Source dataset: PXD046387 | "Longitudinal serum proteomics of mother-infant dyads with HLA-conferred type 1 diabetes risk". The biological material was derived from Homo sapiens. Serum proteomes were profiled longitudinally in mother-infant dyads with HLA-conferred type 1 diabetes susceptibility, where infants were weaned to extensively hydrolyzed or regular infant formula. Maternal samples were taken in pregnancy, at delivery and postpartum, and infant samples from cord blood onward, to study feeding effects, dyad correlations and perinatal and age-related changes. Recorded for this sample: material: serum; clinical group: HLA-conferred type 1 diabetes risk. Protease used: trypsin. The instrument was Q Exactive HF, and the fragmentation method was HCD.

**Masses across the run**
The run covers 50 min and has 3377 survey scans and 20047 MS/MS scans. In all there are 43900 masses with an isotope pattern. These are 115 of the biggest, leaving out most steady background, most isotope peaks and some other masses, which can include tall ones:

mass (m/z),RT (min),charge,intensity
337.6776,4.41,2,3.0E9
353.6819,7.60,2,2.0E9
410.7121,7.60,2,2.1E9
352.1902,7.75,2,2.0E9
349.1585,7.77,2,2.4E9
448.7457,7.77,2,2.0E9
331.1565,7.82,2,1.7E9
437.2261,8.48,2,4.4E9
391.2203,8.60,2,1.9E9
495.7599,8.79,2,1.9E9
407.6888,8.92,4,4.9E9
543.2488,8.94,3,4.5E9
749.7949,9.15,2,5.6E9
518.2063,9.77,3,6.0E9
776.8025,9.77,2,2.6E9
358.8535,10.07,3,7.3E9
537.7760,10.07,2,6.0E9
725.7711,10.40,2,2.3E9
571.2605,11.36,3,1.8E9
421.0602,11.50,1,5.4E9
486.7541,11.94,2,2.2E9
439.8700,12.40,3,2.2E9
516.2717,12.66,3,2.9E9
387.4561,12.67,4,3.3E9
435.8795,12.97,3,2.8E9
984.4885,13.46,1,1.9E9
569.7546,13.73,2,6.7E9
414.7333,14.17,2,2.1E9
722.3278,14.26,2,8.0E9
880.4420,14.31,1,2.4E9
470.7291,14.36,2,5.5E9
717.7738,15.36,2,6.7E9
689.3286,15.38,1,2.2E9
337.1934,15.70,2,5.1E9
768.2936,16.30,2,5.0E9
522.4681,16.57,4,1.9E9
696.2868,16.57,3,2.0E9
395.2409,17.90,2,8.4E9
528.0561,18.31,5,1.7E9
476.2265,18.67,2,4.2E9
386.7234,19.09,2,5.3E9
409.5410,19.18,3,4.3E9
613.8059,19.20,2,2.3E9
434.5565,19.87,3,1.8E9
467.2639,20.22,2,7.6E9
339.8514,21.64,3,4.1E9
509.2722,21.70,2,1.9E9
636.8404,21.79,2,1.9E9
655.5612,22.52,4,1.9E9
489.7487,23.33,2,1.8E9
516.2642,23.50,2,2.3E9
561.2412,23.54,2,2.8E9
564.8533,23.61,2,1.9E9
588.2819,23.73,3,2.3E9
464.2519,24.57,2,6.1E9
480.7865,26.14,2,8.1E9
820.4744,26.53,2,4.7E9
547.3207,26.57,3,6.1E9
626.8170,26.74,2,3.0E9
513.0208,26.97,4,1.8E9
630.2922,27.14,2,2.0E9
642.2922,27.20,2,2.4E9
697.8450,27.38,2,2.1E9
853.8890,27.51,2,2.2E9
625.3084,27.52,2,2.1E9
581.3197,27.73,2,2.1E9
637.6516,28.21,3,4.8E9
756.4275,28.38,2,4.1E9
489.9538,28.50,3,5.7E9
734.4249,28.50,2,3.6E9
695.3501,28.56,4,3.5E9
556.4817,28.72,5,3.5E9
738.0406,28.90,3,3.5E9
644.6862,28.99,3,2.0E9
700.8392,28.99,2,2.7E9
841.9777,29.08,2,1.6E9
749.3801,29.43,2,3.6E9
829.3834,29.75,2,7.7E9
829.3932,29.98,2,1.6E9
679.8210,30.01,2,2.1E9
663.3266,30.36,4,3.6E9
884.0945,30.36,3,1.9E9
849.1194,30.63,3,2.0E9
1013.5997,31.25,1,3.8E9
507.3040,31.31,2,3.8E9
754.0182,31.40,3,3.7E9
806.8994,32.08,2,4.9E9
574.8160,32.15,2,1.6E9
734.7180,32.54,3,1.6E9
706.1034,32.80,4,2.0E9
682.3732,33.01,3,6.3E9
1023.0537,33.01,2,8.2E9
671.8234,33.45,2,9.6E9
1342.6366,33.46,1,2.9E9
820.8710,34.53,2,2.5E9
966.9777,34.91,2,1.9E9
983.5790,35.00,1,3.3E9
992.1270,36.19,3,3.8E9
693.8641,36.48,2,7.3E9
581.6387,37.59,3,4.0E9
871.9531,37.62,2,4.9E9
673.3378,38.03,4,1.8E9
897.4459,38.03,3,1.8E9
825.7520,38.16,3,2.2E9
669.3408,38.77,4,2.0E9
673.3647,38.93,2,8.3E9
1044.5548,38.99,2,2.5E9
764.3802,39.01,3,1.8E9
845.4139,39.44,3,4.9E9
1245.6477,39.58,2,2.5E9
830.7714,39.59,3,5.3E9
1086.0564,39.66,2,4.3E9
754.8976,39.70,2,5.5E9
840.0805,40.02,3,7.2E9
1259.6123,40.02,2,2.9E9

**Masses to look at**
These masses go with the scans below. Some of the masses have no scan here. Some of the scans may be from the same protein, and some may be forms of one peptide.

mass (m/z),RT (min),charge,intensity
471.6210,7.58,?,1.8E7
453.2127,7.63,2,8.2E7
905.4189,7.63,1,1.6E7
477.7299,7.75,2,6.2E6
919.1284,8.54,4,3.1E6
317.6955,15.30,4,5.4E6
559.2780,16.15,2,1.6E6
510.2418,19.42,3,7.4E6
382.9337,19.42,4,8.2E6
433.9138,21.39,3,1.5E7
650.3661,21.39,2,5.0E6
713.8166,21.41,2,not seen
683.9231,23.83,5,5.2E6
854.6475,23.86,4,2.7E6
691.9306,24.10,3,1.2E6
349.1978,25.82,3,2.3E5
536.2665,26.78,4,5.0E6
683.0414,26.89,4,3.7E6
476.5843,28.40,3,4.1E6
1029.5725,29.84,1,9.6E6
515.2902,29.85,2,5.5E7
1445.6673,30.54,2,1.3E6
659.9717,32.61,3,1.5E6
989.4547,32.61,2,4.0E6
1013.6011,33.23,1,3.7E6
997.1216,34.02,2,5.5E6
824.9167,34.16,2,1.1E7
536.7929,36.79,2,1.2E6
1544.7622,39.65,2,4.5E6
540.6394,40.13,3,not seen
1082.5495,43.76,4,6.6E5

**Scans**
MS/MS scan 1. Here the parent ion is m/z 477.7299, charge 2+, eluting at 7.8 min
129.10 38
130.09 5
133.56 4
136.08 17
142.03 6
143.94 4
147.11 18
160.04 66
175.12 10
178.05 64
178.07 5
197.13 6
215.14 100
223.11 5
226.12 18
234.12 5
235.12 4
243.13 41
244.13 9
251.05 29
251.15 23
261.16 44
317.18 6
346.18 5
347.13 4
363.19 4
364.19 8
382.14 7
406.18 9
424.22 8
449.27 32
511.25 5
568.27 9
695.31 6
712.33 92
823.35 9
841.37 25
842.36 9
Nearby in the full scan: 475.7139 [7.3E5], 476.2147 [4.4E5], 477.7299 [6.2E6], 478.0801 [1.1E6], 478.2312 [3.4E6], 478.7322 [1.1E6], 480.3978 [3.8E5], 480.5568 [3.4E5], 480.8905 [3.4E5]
First choice: LEGSGSYNK 99%
Peak assignments:
| m/z | ion |
|---|---|
| 129.10 | y1-H2O |
| 130.09 | y1-NH3 |
| 136.08 | immonium Y |
| 147.11 | y1 |
| 215.14 | a2 |
| 243.13 | b2 |
| 244.13 | y2-NH3 |
| 261.16 | y2 |
| 424.22 | y3 |
| 511.25 | y4 |
| 568.27 | y5 |
| 695.31 | y7-NH3 |
| 712.33 | y7 |
| 823.35 | y8-H2O |
| 841.37 | y8 |

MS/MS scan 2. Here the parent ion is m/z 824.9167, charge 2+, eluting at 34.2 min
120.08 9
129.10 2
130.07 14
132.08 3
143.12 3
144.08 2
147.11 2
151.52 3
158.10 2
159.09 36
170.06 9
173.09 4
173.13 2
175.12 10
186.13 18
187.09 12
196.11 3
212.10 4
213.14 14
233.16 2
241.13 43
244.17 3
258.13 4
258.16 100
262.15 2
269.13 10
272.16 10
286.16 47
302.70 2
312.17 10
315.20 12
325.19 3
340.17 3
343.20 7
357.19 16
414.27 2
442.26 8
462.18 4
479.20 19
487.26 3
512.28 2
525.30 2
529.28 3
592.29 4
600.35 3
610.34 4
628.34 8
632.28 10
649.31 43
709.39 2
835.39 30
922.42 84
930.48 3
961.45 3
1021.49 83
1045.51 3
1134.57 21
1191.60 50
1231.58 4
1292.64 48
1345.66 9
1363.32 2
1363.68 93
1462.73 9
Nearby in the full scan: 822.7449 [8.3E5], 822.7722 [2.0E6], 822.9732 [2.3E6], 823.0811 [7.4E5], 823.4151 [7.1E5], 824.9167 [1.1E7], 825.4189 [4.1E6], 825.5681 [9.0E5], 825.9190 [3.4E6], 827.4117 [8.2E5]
First choice: WVATGIVSWGIGC[Carbamidomethyl]SR 99%
Peak assignments:
| m/z | ion |
|---|---|
| 158.10 | y1-NH3 |
| 159.09 | immonium W |
| 173.09 | int(AT) |
| 175.12 | y1 |
| 258.16 | a2 |
| 262.15 | y2 |
| 272.16 | int(VAT) |
| 286.16 | b2 |
| 343.20 | int(ATGI) |
| 357.19 | b3 |
| 462.18 | y4-NH3 |
| 479.20 | y4 |
| 592.29 | y5 |
| 600.35 | a6 |
| 610.34 | b6-H2O |
| 628.34 | b6 |
| 632.28 | y6-NH3 |
| 649.31 | y6 |
| 835.39 | y7 |
| 922.42 | y8 |
| 1021.49 | y9 |
| 1134.57 | y10 |
| 1191.60 | y11 |
| 1292.64 | y12 |
| 1345.66 | y13-H2O |
| 1363.68 | y13 |

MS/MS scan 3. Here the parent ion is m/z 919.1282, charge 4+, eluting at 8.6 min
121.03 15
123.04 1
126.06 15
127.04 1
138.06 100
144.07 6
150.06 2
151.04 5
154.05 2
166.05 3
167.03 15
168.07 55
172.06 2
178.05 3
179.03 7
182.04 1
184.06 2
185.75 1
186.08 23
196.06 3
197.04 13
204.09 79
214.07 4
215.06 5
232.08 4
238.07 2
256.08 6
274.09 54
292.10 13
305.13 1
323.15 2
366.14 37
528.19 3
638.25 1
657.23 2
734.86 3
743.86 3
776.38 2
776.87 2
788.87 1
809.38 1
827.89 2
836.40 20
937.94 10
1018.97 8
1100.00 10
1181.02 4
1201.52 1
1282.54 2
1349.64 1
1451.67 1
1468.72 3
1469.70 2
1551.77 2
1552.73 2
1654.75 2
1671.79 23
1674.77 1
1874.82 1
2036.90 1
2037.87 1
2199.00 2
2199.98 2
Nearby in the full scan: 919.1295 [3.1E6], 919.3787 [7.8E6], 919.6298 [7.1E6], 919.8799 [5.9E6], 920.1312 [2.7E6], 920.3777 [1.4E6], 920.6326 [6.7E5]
First choice: not identified

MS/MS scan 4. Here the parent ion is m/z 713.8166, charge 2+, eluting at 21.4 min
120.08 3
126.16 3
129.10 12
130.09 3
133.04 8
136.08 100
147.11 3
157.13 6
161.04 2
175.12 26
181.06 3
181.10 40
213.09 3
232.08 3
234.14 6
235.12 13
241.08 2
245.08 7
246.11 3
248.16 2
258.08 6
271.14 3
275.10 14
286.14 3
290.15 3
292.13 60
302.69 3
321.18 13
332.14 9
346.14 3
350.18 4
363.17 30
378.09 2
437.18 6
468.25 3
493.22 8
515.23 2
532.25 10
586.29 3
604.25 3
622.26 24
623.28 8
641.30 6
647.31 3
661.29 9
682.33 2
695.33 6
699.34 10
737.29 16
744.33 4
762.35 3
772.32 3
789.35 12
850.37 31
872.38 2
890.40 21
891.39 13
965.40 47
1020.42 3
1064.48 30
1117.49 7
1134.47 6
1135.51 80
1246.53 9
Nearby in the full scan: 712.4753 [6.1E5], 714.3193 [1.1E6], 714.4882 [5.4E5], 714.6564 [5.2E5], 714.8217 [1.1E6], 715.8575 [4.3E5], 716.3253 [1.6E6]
First choice: YQAVDLDEC[Carbamidomethyl]ASR 99%
Peak assignments:
| m/z | ion |
|---|---|
| 133.04 | immonium C(cam) |
| 136.08 | immonium Y |
| 175.12 | y1 |
| 232.08 | int(C[Carbamidomethyl]A) |
| 245.08 | int(DE) |
| 275.10 | b2-NH3 |
| 286.14 | int(AVD) |
| 292.13 | b2 |
| 346.14 | b3-NH3 |
| 363.17 | b3 |
| 493.22 | y4 |
| 604.25 | y5-H2O |
| 622.26 | y5 |
| 623.28 | y11-H2O 2+ |
| 737.29 | y6 |
| 850.37 | y7 |
| 965.40 | y8 |
| 1064.48 | y9 |
| 1117.49 | y10-H2O |
| 1135.51 | y10 |
| 1246.53 | y11-NH3 |

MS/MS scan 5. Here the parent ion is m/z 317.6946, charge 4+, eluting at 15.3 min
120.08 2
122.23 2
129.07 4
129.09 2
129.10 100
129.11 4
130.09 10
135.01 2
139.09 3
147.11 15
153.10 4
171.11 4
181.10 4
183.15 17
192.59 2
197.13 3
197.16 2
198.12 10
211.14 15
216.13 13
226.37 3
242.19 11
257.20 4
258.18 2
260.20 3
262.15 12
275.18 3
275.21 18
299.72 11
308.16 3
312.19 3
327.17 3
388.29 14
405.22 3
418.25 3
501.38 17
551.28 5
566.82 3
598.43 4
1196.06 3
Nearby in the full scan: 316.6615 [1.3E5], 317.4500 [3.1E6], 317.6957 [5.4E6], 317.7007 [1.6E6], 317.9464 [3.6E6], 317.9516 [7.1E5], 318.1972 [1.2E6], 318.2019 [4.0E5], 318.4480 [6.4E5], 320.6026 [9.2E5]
First choice: AFLKIFC[Carbamidomethyl]IKK 55%; or none of these 45%
Peak assignments:
| m/z | ion |
|---|---|
| 120.08 | immonium F |
| 129.10 | y1-H2O |
| 130.09 | y1-NH3 |
| 147.11 | y1 |
| 257.20 | y2-H2O |
| 258.18 | y2-NH3 |
| 275.21 | y2 |
| 388.29 | y3 |

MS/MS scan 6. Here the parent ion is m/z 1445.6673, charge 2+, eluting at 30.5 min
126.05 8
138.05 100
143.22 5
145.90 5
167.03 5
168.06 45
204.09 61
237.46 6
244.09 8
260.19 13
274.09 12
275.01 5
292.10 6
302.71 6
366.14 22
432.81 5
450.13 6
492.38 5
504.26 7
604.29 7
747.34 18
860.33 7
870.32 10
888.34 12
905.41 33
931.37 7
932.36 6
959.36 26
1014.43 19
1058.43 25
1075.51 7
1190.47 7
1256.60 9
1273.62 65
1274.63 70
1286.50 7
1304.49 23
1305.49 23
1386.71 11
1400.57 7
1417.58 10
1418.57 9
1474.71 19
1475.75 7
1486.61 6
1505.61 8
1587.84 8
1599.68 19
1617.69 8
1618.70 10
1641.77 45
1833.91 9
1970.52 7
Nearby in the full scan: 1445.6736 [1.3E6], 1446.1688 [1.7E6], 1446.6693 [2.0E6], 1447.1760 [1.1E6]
First choice: EESSSGSSHAVMDISLPTGISANEEDLK 90%
Peak assignments:
| m/z | ion |
|---|---|
| 260.19 | y2 |
| 504.26 | y4 |
| 747.34 | y6 |
| 860.33 | a9 |
| 870.32 | b9-H2O |
| 888.34 | b9 |
| 905.41 | y8 |
| 931.37 | a10 |
| 959.36 | b10 |
| 1058.43 | b11 |
| 1075.51 | y10 |
| 1256.60 | y12-NH3 |
| 1273.62 | y12 |
| 1274.63 | y12 isotope |
| 1286.50 | b13-H2O |
| 1304.49 | b13 |
| 1305.49 | b13 isotope |
| 1386.71 | y13 |
| 1417.58 | b14 |
| 1486.61 | b15-H2O |
| 1599.68 | b16-H2O |
| 1617.69 | b16 |
| 1618.70 | b16 isotope |

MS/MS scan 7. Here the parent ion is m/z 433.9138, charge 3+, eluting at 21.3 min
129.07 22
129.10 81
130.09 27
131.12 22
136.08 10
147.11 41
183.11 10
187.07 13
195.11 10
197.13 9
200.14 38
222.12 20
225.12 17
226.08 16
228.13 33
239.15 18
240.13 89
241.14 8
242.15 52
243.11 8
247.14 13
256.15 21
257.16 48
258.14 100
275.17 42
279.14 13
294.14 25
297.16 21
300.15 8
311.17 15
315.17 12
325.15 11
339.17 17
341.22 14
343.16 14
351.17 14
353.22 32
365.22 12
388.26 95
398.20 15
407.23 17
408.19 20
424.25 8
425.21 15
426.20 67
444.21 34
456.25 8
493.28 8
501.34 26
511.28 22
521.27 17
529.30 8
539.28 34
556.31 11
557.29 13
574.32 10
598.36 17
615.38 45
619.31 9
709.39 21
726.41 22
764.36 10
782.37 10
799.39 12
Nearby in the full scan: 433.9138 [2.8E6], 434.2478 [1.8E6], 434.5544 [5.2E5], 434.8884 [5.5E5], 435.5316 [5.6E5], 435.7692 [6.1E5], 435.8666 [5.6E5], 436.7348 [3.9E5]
First choice: EKGEIQNILQK 99%
Peak assignments:
| m/z | ion |
|---|---|
| 129.10 | y1-H2O |
| 130.09 | y1-NH3 |
| 147.11 | y1 |
| 187.07 | int(GE) |
| 200.14 | int(NI-CO) |
| 228.13 | int(NI) |
| 240.13 | b2-H2O |
| 242.15 | int(IQ) |
| 243.11 | int(QN) |
| 257.16 | y2-H2O |
| 258.14 | b2 |
| 275.17 | y2 |
| 297.16 | b3-H2O |
| 300.15 | int(GEI) |
| 315.17 | b3 |
| 341.22 | int(NIL) |
| 388.26 | y3 |
| 426.20 | b4-H2O |
| 444.21 | b4 |
| 501.34 | y4 |
| 529.30 | a5 |
| 539.28 | b5-H2O |
| 557.29 | b5 |
| 598.36 | y5-NH3 |
| 615.38 | y5 |
| 726.41 | y6-NH3 |
| 782.37 | b7-NH3 |
| 799.39 | b7 |

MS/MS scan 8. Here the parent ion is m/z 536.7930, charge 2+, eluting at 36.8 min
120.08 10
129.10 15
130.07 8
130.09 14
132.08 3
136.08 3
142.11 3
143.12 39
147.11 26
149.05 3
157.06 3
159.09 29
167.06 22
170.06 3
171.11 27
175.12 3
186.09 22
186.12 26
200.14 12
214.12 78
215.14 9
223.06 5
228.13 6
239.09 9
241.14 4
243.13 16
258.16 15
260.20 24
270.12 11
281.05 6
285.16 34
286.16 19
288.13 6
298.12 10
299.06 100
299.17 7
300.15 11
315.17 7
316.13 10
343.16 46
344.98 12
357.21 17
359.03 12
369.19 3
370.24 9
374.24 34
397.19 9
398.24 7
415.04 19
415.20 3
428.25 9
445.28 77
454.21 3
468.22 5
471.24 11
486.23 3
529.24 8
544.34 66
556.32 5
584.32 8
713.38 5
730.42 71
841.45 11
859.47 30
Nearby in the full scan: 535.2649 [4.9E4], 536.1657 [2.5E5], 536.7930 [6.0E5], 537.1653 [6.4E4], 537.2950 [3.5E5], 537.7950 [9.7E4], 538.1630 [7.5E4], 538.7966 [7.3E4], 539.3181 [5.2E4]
First choice: [Carbamyl]-GLEWVANIK 90%
Peak assignments:
| m/z | ion |
|---|---|
| 129.10 | y1-H2O |
| 130.09 | y1-NH3 |
| 143.12 | int(VA-CO) |
| 147.11 | y1 |
| 159.09 | immonium W |
| 171.11 | int(VA) |
| 186.09 | int(AN) |
| 186.12 | a2 |
| 200.14 | int(NI-CO) |
| 214.12 | b2 |
| 215.14 | int(LE-CO) |
| 228.13 | int(NI) |
| 243.13 | int(LE) |
| 258.16 | int(WV-CO) |
| 260.20 | y2 |
| 285.16 | int(VAN) |
| 286.16 | int(WV) |
| 288.13 | int(EW-CO) |
| 298.12 | int(EW-H2O) |
| 299.17 | int(ANI) |
| 315.17 | a3 |
| 316.13 | int(EW) |
| 343.16 | b3 |
| 357.21 | y3-NH3 |
| 374.24 | y3 |
| 397.19 | int(EWV-H2O) |
| 398.24 | int(VANI) |
| 415.20 | int(EWV) |
| 428.25 | y4-NH3 |
| 445.28 | y4 |
| 471.24 | int(WVAN) |
| 486.23 | int(EWVA) |
| 529.24 | b4 |
| 544.34 | y5 |
| 730.42 | y6 |
| 841.45 | y7-H2O |
| 859.47 | y7 |

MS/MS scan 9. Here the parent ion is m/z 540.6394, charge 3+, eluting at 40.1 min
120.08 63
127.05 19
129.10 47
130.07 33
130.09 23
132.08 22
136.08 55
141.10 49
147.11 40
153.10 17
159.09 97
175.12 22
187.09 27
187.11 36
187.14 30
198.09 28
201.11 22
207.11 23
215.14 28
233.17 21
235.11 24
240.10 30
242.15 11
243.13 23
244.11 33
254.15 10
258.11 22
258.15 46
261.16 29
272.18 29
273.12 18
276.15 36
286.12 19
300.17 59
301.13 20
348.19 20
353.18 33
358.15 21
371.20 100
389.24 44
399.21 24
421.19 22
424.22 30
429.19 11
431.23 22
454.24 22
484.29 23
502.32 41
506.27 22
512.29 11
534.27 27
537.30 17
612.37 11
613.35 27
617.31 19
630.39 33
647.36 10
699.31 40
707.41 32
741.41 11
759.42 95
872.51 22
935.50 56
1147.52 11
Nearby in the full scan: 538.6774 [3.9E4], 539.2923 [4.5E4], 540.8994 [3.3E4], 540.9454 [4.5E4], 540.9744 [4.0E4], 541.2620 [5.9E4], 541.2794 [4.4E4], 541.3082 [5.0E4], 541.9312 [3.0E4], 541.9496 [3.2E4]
First choice: LWAYLTIEQLLEK 99%
Peak assignments:
| m/z | ion |
|---|---|
| 129.10 | y1-H2O |
| 130.07 | y2-NH3 2+ |
| 130.09 | y1-NH3 |
| 136.08 | immonium Y |
| 147.11 | y1 |
| 159.09 | immonium W |
| 187.14 | int(LT-CO) |
| 207.11 | int(AY-CO) |
| 215.14 | int(LT) |
| 235.11 | int(AY) |
| 240.10 | int(EQ-H2O) |
| 242.15 | int(QL) |
| 243.13 | int(IE) |
| 258.11 | int(EQ) |
| 258.15 | y2-H2O |
| 272.18 | a2 |
| 276.15 | y2 |
| 300.17 | b2 |
| 348.19 | int(AYL) |
| 371.20 | b3 |
| 389.24 | y3 |
| 421.19 | int(WAY) |
| 502.32 | y4 |
| 506.27 | a4 |
| 534.27 | b4 |
| 612.37 | y5-H2O |
| 613.35 | y5-NH3 |
| 630.39 | y5 |
| 647.36 | b5 |
| 741.41 | y6-H2O |
| 759.42 | y6 |
| 872.51 | y7 |

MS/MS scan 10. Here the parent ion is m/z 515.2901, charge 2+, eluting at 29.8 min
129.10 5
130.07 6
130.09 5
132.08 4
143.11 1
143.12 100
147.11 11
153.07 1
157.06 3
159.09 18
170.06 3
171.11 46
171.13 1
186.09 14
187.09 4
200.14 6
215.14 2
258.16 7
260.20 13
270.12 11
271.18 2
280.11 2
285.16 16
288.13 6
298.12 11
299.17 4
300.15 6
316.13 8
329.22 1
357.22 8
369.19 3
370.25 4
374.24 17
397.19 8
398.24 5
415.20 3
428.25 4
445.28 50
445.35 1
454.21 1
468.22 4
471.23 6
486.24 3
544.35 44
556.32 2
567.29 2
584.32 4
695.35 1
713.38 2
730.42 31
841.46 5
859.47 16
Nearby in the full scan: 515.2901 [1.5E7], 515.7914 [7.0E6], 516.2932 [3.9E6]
Against scan 8, this peptide measures about 43.01 Da lighter. Recurring here: that scan's y1, y2, y3, y4, y5, y6 and y7. Shifted by that mass: scan 8's b2 to 171.11, b3 to 300.15, b4 to 486.24.
First choice: GLEWVANIK 99%
Peak assignments:
| m/z | ion |
|---|---|
| 129.10 | y1-H2O |
| 130.09 | y1-NH3 |
| 143.12 | a2 |
| 147.11 | y1 |
| 159.09 | immonium W |
| 171.11 | b2 |
| 186.09 | int(AN) |
| 260.20 | y2 |
| 285.16 | int(VAN) |
| 288.13 | int(EW-CO) |
| 298.12 | int(EW-H2O) |
| 299.17 | int(ANI) |
| 300.15 | b3 |
| 316.13 | int(EW) |
| 357.22 | y3-NH3 |
| 374.24 | y3 |
| 397.19 | int(EWV-H2O) |
| 398.24 | int(VANI) |
| 415.20 | int(EWV) |
| 428.25 | y4-NH3 |
| 445.28 | y4 |
| 468.22 | b4-H2O |
| 471.23 | int(WVAN) |
| 486.24 | b4 |
| 544.35 | y5 |
| 567.29 | b5-H2O |
| 730.42 | y6 |
| 841.46 | y7-H2O |
| 859.47 | y7 |

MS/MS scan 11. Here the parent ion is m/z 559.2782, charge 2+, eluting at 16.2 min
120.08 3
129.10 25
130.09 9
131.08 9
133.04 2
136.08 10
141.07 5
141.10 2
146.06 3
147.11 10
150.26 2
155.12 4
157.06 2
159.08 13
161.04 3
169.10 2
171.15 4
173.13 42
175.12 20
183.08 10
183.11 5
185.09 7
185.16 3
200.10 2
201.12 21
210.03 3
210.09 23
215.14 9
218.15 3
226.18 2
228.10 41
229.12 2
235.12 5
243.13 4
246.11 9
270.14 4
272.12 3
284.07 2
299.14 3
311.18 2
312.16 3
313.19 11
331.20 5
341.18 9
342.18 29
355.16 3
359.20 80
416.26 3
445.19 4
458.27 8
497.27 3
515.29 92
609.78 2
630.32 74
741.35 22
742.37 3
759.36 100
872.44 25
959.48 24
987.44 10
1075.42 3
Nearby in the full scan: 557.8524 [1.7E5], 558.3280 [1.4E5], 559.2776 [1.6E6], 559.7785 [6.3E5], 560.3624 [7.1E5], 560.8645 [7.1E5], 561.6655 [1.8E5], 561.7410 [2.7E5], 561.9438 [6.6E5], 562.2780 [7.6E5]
First choice: ASSLES[Formyl]GVPSR 90%
Peak assignments:
| m/z | ion |
|---|---|
| 131.08 | a2 |
| 141.07 | b2-H2O |
| 159.08 | b2 |
| 173.13 | int(SL-CO) |
| 175.12 | y1 |
| 183.11 | int(SL-H2O) |
| 185.09 | int(PS) |
| 201.12 | int(SL) |
| 215.14 | int(LE-CO) |
| 228.10 | b3-H2O |
| 243.13 | int(LE) |
| 246.11 | b3 |
| 272.12 | int(S[Formyl]GV) |
| 341.18 | b4-H2O |
| 342.18 | y3-NH3 |
| 359.20 | y3 |
| 445.19 | int(SLES[Formyl]) |
| 458.27 | y4 |
| 497.27 | y5-H2O |
| 515.29 | y5 |
| 630.32 | y6 |
| 741.35 | b8-H2O |
| 759.36 | b8 |
| 872.44 | y8 |
| 959.48 | y9 |

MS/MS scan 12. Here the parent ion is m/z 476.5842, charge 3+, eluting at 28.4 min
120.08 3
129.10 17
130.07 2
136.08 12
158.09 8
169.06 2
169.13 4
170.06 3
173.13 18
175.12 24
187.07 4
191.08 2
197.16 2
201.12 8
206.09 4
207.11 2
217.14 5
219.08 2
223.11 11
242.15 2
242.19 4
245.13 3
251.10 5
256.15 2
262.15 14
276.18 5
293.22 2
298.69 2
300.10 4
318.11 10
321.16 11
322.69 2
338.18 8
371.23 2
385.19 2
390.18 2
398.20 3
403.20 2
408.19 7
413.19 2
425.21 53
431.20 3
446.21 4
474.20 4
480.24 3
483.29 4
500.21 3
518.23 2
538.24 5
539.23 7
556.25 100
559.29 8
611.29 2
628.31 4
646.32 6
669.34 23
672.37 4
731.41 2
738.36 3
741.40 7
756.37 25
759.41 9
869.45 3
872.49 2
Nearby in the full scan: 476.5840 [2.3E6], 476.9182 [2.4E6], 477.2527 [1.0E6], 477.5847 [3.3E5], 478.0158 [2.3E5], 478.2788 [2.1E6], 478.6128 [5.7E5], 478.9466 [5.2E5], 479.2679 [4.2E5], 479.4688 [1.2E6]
First choice: LKEGMLSIMSYR 98%
Peak assignments:
| m/z | ion |
|---|---|
| 136.08 | immonium Y |
| 158.09 | y1-NH3 |
| 169.06 | int(EG-H2O) |
| 173.13 | int(LS-CO) |
| 175.12 | y1 |
| 187.07 | int(EG) |
| 191.08 | int(MS-CO) |
| 201.12 | int(LS) |
| 217.14 | int(ML-CO) |
| 219.08 | int(MS) |
| 223.11 | int(SY-CO) |
| 242.19 | b2 |
| 245.13 | int(ML) |
| 251.10 | int(SY) |
| 300.10 | int(EGM-H2O) |
| 318.11 | int(EGM) |
| 321.16 | y2-NH3 |
| 338.18 | y2 |
| 371.23 | b3 |
| 408.19 | y3-NH3 |
| 425.21 | y3 |
| 431.20 | int(EGML) |
| 446.21 | int(KEGM) |
| 538.24 | y4-H2O |
| 539.23 | y4-NH3 |
| 556.25 | y4 |
| 559.29 | b5 |
| 669.34 | y5 |
| 672.37 | b6 |
| 731.41 | a7 |
| 738.36 | y6-H2O |
| 741.40 | b7-H2O |
| 756.37 | y6 |
| 759.41 | b7 |
| 869.45 | y7 |
| 872.49 | b8 |

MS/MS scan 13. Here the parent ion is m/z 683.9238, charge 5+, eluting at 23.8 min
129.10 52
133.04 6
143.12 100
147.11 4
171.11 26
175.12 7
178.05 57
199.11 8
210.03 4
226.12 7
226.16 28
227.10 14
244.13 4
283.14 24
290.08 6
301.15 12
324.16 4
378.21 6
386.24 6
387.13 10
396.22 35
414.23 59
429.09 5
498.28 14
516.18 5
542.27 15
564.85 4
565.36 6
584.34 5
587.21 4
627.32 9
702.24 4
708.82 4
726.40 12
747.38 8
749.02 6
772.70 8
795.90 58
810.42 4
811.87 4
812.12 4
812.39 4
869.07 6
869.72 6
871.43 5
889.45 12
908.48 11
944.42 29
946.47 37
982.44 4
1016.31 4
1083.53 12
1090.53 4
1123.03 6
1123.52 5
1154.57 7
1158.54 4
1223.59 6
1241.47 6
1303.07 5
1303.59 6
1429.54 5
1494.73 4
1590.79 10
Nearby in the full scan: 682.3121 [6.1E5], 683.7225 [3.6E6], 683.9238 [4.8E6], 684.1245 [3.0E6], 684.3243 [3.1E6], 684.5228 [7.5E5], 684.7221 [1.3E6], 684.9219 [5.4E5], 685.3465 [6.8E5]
First choice: no reliable match

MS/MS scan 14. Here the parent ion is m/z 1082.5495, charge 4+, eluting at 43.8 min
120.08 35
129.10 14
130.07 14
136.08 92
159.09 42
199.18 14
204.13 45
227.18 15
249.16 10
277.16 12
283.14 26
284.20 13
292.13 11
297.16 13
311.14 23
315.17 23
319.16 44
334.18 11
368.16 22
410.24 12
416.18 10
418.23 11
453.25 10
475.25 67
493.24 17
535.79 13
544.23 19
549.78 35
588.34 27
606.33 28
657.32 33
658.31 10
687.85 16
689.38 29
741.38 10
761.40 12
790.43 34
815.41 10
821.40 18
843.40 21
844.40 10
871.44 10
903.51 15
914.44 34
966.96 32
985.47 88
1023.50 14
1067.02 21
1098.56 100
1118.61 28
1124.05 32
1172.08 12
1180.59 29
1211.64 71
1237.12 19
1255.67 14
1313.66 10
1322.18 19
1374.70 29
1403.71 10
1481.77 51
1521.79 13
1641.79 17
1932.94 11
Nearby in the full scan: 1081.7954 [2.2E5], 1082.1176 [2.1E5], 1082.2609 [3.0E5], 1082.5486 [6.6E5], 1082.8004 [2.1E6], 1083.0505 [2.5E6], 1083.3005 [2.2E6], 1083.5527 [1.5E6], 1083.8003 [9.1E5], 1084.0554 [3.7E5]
First choice: MFHQIWAALLYFYGIILNSIYQC[Carbamidomethyl]PEHSQLTTLGVDGK 99%
Peak assignments:
| m/z | ion |
|---|---|
| 120.08 | immonium F |
| 129.10 | y1-H2O |
| 136.08 | immonium Y |
| 159.09 | immonium W |
| 199.18 | int(LL-CO) |
| 204.13 | y2 |
| 227.18 | int(LL) |
| 249.16 | int(LY-CO) |
| 277.16 | int(LY) |
| 283.14 | int(YF-CO) |
| 284.20 | int(GII) |
| 292.13 | int(YQ) |
| 297.16 | int(LNS-H2O) |
| 311.14 | int(YF) |
| 315.17 | int(LNS) |
| 319.16 | y3 |
| 334.18 | int(YGI) |
| 368.16 | int(FYG) |
| 416.18 | b3 |
| 418.23 | y4 |
| 475.25 | y5 |
| 493.24 | b8 2+ |
| 544.23 | b4 |
| 549.78 | b9 2+ |
| 588.34 | y6 |
| 606.33 | b10 2+ |
| 657.32 | b5 |
| 687.85 | b11 2+ |
| 689.38 | y7 |
| 741.38 | y14 2+ |
| 761.40 | b12 2+ |
| 790.43 | y8 |
| 821.40 | y15 2+ |
| 843.40 | b6 |
| 903.51 | y9 |
| 914.44 | b7 |
| 966.96 | y17 2+ |
| 985.47 | b8 |
| 1023.50 | y18 2+ |
| 1067.02 | y19 2+ |
| 1098.56 | b9 |
| 1118.61 | y11 |
| 1124.05 | y20 2+ |
| 1180.59 | y21 2+ |
| 1211.64 | b10 |
| 1237.12 | y22 2+ |
| 1255.67 | y12 |
| 1313.66 | y24-NH3 2+ |
| 1322.18 | y24 2+ |
| 1374.70 | b11 |
| 1403.71 | y25 2+ |
| 1481.77 | y14 |
| 1521.79 | b12 |
| 1641.79 | y15 |

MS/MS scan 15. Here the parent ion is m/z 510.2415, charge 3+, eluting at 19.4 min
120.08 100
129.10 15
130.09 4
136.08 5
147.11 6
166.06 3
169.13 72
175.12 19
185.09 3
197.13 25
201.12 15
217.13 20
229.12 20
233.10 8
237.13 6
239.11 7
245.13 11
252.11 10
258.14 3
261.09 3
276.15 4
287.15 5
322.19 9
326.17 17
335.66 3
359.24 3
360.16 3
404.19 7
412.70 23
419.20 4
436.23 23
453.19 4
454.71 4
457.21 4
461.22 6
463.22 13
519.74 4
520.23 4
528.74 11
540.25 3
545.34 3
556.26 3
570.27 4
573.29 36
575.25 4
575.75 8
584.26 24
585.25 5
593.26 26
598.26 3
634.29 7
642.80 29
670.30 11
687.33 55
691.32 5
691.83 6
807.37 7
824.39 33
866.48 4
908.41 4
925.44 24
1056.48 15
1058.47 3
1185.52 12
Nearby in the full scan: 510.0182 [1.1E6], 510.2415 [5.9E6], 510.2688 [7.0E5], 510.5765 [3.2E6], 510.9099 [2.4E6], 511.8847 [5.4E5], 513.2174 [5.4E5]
First choice: FPVEMTHNHNFR 99%
Peak assignments:
| m/z | ion |
|---|---|
| 120.08 | immonium F |
| 169.13 | int(PV-CO) |
| 175.12 | y1 |
| 197.13 | int(PV) |
| 201.12 | int(VE-CO) |
| 217.13 | a2 |
| 229.12 | int(VE) |
| 233.10 | int(MT) |
| 239.11 | int(TH) |
| 245.13 | b2 |
| 252.11 | int(HN) |
| 261.09 | int(EM) |
| 287.15 | y4 2+ |
| 322.19 | y2 |
| 326.17 | int(PVE) |
| 335.66 | y5-NH3 2+ |
| 360.16 | int(VEM) |
| 404.19 | y6-NH3 2+ |
| 412.70 | y6 2+ |
| 419.20 | y3-NH3 |
| 436.23 | y3 |
| 454.71 | y7-NH3 2+ |
| 457.21 | int(PVEM) |
| 461.22 | y11 3+ |
| 463.22 | y7 2+ |
| 519.74 | y8-H2O 2+ |
| 520.23 | y8-NH3 2+ |
| 528.74 | y8 2+ |
| 556.26 | y4-NH3 |
| 573.29 | y4 |
| 584.26 | y9-H2O 2+ |
| 593.26 | y9 2+ |
| 634.29 | y10-NH3 2+ |
| 642.80 | y10 2+ |
| 670.30 | y5-NH3 |
| 687.33 | y5 |
| 691.32 | y11 2+ |
| 691.83 | y11 2+ isotope |
| 807.37 | y6-NH3 |
| 824.39 | y6 |
| 908.41 | y7-NH3 |
| 925.44 | y7 |
| 1056.48 | y8 |
| 1185.52 | y9 |

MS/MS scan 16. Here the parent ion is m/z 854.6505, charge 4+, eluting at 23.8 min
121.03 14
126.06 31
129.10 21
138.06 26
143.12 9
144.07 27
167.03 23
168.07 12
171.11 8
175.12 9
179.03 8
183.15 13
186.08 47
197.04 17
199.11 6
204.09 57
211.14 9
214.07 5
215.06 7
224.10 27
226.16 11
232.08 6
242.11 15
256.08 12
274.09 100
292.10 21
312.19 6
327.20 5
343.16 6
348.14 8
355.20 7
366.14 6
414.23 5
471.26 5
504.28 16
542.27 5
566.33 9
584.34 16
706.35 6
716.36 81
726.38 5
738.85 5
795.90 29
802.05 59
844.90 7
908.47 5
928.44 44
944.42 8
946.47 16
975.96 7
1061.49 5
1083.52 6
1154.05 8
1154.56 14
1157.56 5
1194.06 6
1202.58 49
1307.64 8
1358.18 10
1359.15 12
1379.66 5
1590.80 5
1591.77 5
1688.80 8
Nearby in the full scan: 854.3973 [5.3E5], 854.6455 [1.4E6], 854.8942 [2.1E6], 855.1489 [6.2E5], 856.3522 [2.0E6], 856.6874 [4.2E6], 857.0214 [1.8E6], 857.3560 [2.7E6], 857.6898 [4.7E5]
First choice: no reliable match

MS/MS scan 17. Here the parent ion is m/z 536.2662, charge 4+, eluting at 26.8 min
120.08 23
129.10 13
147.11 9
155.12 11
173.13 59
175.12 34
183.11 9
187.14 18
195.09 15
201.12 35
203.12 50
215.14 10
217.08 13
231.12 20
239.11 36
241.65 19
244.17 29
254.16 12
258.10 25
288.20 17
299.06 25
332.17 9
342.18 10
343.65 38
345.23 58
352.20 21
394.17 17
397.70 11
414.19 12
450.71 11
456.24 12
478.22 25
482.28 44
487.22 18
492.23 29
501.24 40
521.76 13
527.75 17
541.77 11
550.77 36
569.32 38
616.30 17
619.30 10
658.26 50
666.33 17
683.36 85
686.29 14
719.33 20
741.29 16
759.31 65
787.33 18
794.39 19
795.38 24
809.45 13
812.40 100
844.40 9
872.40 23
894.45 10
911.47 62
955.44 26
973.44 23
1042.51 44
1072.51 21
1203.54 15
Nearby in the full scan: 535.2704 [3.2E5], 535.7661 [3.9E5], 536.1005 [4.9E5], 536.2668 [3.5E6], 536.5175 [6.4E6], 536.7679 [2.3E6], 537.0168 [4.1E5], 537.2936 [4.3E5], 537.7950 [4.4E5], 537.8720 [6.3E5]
First choice: M[Oxidation]RPSTD[Dehydrated]TITVMVENSHGLR 40%; or M[Oxidation]RPST[Dehydrated]DTITVMVENSHGLR 25%; or M[Oxidation]RPS[Dehydrated]TDTITVMVENSHGLR 20%; or none of these 15%
Positional isomers that this scan does not fully resolve.
Peak assignments under the best match:
| m/z | ion |
|---|---|
| 173.13 | int(TV-CO) |
| 175.12 | y1 |
| 183.11 | int(TV-H2O) |
| 187.14 | int(TI-CO) |
| 195.09 | int(HG) |
| 201.12 | int(TV) |
| 203.12 | int(VM-CO) |
| 215.14 | int(TI) |
| 231.12 | int(VM) |
| 241.65 | y4 2+ |
| 254.16 | int(RP) |
| 288.20 | y2 |
| 342.18 | y6 2+ |
| 343.65 | b6 2+ |
| 345.23 | y3 |
| 394.17 | b7 2+ |
| 397.70 | y7-H2O 2+ |
| 450.71 | b8 2+ |
| 456.24 | y8 2+ |
| 482.28 | y4 |
| 492.23 | b9-H2O 2+ |
| 501.24 | b9 2+ |
| 521.76 | y9 2+ |
| 541.77 | b10-H2O 2+ |
| 550.77 | b10 2+ |
| 569.32 | y5 |
| 616.30 | b11 2+ |
| 666.33 | y6-NH3 |
| 683.36 | y6 |
| 686.29 | b6 |
| 794.39 | y7-H2O |
| 795.38 | y7-NH3 |
| 812.40 | y7 |
| 894.45 | y8-NH3 |
| 911.47 | y8 |
| 1042.51 | y9 |

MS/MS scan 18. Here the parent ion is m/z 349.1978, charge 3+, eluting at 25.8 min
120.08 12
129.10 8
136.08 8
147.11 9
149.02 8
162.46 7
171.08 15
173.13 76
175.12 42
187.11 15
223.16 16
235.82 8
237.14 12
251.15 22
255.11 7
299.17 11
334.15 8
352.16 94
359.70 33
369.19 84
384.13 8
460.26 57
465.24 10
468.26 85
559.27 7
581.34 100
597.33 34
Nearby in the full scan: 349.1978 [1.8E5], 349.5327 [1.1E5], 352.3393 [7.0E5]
First choice: IDVHLVPD[Dehydrated]R 90%
Peak assignments:
| m/z | ion |
|---|---|
| 175.12 | y1 |
| 223.16 | int(HL-CO) |
| 237.14 | int(VH) |
| 251.15 | int(HL) |
| 255.11 | y2-NH3 |
| 352.16 | y3-NH3 |
| 359.70 | y6 2+ |
| 369.19 | y3 |
| 465.24 | b4 |
| 468.26 | y4 |
| 581.34 | y5 |

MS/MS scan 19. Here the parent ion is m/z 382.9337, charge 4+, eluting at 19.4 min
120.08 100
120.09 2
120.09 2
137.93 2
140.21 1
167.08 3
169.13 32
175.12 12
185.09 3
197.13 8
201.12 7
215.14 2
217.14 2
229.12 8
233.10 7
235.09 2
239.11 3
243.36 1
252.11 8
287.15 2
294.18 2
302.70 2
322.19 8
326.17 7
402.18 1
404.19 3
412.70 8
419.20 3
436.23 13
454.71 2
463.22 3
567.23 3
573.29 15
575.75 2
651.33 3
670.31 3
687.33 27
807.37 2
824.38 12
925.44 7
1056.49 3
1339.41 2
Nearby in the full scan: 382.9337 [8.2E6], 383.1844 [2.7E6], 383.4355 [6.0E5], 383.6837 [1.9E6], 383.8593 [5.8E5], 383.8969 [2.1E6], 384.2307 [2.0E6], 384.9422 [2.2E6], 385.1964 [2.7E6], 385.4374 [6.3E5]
Same neutral mass as scan 15, in a different charge state and at about the same time. Shared peaks include scan 15's y4, y4 2+, y5, y6, y6 2+, y7, y7 2+ and y8.
First choice: FPVEMTHNHNFR 99%
Peak assignments:
| m/z | ion |
|---|---|
| 120.08 | immonium F |
| 169.13 | int(PV-CO) |
| 175.12 | y1 |
| 197.13 | int(PV) |
| 201.12 | int(VE-CO) |
| 217.14 | a2 |
| 229.12 | int(VE) |
| 233.10 | int(MT) |
| 239.11 | int(TH) |
| 252.11 | int(HN) |
| 287.15 | y4 2+ |
| 322.19 | y2 |
| 326.17 | int(PVE) |
| 404.19 | y6-NH3 2+ |
| 412.70 | y6 2+ |
| 419.20 | y3-NH3 |
| 436.23 | y3 |
| 454.71 | y7-NH3 2+ |
| 463.22 | y7 2+ |
| 573.29 | y4 |
| 670.31 | y5-NH3 |
| 687.33 | y5 |
| 807.37 | y6-NH3 |
| 824.38 | y6 |
| 925.44 | y7 |
| 1056.49 | y8 |

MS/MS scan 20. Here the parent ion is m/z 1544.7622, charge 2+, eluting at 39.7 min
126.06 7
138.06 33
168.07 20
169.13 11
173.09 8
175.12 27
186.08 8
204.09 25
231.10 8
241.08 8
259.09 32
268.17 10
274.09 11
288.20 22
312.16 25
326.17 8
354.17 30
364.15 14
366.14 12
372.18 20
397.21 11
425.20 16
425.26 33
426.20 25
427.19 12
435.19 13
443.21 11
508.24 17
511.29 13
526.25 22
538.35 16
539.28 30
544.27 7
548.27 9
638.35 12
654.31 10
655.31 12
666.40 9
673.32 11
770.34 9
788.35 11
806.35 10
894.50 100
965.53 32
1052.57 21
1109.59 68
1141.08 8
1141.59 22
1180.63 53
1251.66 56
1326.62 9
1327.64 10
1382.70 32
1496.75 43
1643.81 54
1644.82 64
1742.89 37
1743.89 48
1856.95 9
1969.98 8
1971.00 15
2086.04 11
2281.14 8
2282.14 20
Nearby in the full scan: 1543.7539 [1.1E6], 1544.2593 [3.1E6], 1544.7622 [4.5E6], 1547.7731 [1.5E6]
First choice: EELATFDPVDNIVFNMAAGSAPMQLHLR picked at isotope +2 98%
Peak assignments:
| m/z | ion |
|---|---|
| 173.09 | int(AT) |
| 175.12 | y1 |
| 231.10 | a2 |
| 241.08 | b2-H2O |
| 259.09 | b2 |
| 288.20 | y2 |
| 312.16 | int(DPV) |
| 354.17 | b3-H2O |
| 364.15 | int(TFD) |
| 372.18 | b3 |
| 425.20 | b4-H2O |
| 425.26 | y3 |
| 426.20 | int(PVDN) |
| 435.19 | int(ATFD) |
| 443.21 | b4 |
| 526.25 | b5-H2O |
| 538.35 | y4 |
| 539.28 | int(PVDNI) |
| 544.27 | b5 |
| 638.35 | int(PVDNIV) |
| 666.40 | y5 |
| 673.32 | b6-H2O |
| 788.35 | b7-H2O |
| 806.35 | b7 |
| 894.50 | y7 |
| 965.53 | y8 |
| 1052.57 | y9 |
| 1109.59 | y10 |
| 1141.08 | y21 2+ |
| 1141.59 | y21 2+ isotope |
| 1180.63 | y11 |
| 1251.66 | y12 |
| 1326.62 | b12-H2O |
| 1382.70 | y13 |
| 1496.75 | y14 |
| 1643.81 | y15 |
| 1644.82 | y15 isotope |
| 1742.89 | y16 |
| 1743.89 | y16 isotope |
| 2281.14 | y21 |
| 2282.14 | y21 isotope |

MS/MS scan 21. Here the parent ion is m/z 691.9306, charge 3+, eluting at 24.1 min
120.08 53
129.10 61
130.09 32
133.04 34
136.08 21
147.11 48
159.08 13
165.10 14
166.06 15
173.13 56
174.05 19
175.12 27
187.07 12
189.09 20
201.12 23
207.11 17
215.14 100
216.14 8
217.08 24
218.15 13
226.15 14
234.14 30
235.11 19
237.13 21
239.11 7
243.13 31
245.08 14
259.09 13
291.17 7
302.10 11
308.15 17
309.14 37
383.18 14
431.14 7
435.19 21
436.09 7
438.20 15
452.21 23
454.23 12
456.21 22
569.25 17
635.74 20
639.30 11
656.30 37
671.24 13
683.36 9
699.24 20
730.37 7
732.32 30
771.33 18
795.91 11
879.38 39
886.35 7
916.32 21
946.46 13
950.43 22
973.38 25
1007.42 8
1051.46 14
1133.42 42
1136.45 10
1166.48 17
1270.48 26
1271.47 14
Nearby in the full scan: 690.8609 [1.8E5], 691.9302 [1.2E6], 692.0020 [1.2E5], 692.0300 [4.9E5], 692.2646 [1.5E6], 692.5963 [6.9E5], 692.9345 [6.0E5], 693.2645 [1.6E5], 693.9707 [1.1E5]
First choice: IEGDEEMHC[Carbamidomethyl]SDDGFW[Dioxidation]SK 90%
Peak assignments:
| m/z | ion |
|---|---|
| 120.08 | immonium F |
| 129.10 | y1-H2O |
| 130.09 | y1-NH3 |
| 133.04 | immonium C(cam) |
| 147.11 | y1 |
| 215.14 | a2 |
| 216.14 | y2-H2O |
| 234.14 | y2 |
| 243.13 | b2 |
| 302.10 | int(EGD) |
| 431.14 | int(EGDE) |
| 435.19 | y3-NH3 |
| 452.21 | y3 |
| 635.74 | y10 2+ |
| 656.30 | y5 |
| 771.33 | y6 |
| 886.35 | y7 |
| 916.32 | y15 2+ |
| 973.38 | y8 |
| 1133.42 | y9 |
| 1270.48 | y10 |

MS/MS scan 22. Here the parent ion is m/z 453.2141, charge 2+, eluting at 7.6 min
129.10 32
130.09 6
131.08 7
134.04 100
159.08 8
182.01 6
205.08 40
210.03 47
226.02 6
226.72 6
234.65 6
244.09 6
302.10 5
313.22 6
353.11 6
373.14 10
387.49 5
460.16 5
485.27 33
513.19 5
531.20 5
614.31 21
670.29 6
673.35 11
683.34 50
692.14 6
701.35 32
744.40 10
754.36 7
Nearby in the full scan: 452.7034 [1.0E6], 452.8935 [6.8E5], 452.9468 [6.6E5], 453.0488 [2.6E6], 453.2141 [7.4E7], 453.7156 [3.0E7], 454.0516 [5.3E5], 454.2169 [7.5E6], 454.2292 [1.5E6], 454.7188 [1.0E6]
First choice: KLAGDESAD 99%
Peak assignments:
| m/z | ion |
|---|---|
| 131.08 | int(SA-CO) |
| 134.04 | y1 |
| 159.08 | int(SA) |
| 205.08 | y2 |
| 244.09 | int(AGD) |
| 313.22 | b3 |
| 373.14 | int(AGDE) |
| 485.27 | b5 |
| 614.31 | b6 |
| 673.35 | a7 |
| 683.34 | b7-H2O |
| 701.35 | b7 |

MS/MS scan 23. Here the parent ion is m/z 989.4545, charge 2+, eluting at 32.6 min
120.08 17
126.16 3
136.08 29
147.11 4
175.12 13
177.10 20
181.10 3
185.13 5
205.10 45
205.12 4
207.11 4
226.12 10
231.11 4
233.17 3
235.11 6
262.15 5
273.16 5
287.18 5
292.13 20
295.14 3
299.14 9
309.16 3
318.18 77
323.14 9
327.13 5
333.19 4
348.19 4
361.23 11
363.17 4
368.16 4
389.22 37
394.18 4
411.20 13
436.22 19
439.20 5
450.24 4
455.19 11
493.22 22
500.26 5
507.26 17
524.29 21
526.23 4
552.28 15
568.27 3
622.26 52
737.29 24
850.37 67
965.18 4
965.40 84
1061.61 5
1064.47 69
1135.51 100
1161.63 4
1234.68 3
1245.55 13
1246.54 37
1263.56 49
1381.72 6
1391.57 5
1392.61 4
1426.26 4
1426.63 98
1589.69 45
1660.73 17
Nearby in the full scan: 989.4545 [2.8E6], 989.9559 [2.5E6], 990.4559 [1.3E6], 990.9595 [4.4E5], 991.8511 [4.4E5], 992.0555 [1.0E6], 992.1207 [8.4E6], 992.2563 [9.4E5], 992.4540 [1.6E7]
Relative to scan 4, this peptide measures about 551.28 Da heavier. Shared peaks include scan 4's y1, y4, y5, y6, y7, y8, y9 and y10.
First choice: GFLAYYQAVDLDEC[Carbamidomethyl]ASR 99%
Peak assignments:
| m/z | ion |
|---|---|
| 120.08 | immonium F |
| 136.08 | immonium Y |
| 175.12 | y1 |
| 177.10 | a2 |
| 185.13 | int(LA) |
| 205.10 | b2 |
| 207.11 | int(AY-CO) |
| 235.11 | int(AY) |
| 262.15 | y2 |
| 292.13 | int(YQ) |
| 299.14 | int(YY-CO) |
| 318.18 | b3 |
| 327.13 | int(YY) |
| 333.19 | y3 |
| 348.19 | int(LAY) |
| 361.23 | a4 |
| 363.17 | int(YQA) |
| 389.22 | b4 |
| 455.19 | int(YYQ) |
| 493.22 | y4 |
| 524.29 | a5 |
| 526.23 | int(AYYQ) |
| 552.28 | b5 |
| 622.26 | y5 |
| 737.29 | y6 |
| 850.37 | y7 |
| 965.40 | y8 |
| 1064.47 | y9 |
| 1135.51 | y10 |
| 1245.55 | y11-H2O |
| 1246.54 | y11-NH3 |
| 1263.56 | y11 |
| 1426.63 | y12 |
| 1589.69 | y13 |
| 1660.73 | y14 |

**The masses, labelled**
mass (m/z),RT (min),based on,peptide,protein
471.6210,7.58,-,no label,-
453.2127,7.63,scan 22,KLAGDESAD,PPBP
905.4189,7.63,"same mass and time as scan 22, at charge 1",KLAGDESAD,PPBP
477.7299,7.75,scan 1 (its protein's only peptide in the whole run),LEGSGSYNK,IGLV4-60 (rests on one peptide)
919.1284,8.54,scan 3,no label,-
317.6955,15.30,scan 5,AFLKIFC[Carbamidomethyl]IKK (uncertain),-
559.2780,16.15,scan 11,ASSLES[Formyl]GVPSR,Immunoglobulin kappa light chain (P0DOX7) (or a close relative)
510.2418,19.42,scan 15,FPVEMTHNHNFR,SERPIND1
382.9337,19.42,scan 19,FPVEMTHNHNFR,SERPIND1
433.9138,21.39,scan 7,EKGEIQNILQK,KLKB1
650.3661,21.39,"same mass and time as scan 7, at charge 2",EKGEIQNILQK,KLKB1
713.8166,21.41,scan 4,YQAVDLDEC[Carbamidomethyl]ASR,C1R
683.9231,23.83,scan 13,no label,-
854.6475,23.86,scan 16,no label,-
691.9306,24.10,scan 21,IEGDEEMHC[Carbamidomethyl]SDDGFW[Dioxidation]SK,CFH
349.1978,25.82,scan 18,IDVHLVPD[Dehydrated]R,CFH
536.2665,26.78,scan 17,M[Oxidation]RPSTD[Dehydrated]TITVMVENSHGLR (site uncertain),C4B (or a close relative)
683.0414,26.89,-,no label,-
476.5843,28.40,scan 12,LKEGMLSIMSYR,C5
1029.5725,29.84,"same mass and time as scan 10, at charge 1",GLEWVANIK,IGHV3-7
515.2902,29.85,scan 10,GLEWVANIK,IGHV3-7
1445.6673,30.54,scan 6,EESSSGSSHAVMDISLPTGISANEEDLK,C5
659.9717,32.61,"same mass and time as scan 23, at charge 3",GFLAYYQAVDLDEC[Carbamidomethyl]ASR,C1R
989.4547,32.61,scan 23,GFLAYYQAVDLDEC[Carbamidomethyl]ASR,C1R
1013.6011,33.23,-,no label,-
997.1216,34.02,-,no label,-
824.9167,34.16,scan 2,WVATGIVSWGIGC[Carbamidomethyl]SR,C1R
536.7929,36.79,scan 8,[Carbamyl]-GLEWVANIK,IGHV3-7
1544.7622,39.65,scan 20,EELATFDPVDNIVFNMAAGSAPMQLHLR picked at isotope +2,APOM
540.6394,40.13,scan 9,LWAYLTIEQLLEK,ITIH3
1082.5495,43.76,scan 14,MFHQIWAALLYFYGIILNSIYQC[Carbamidomethyl]PEHSQLTTLGVDGK,APOM

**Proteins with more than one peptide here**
- Scans 2, 4 and 23: 3 peptides of Complement C1r subcomponent (C1R, P00736). These scans cover residues 133-149 and 668-682 of its 705 residues.
- Scans 6 and 12: 2 peptides of Complement C5 (C5, P01031). These scans cover residues 1049-1060 and 1413-1440 of its 1676 residues.
- Scans 14 and 20: 2 peptides of Apolipoprotein M (APOM, O95445). These scans cover residues 1-37 and 58-85 of its 188 residues.
- Scans 18 and 21: 2 peptides of Complement factor H (CFH, P08603). These scans cover residues 184-200 and 574-582 of its 1231 residues.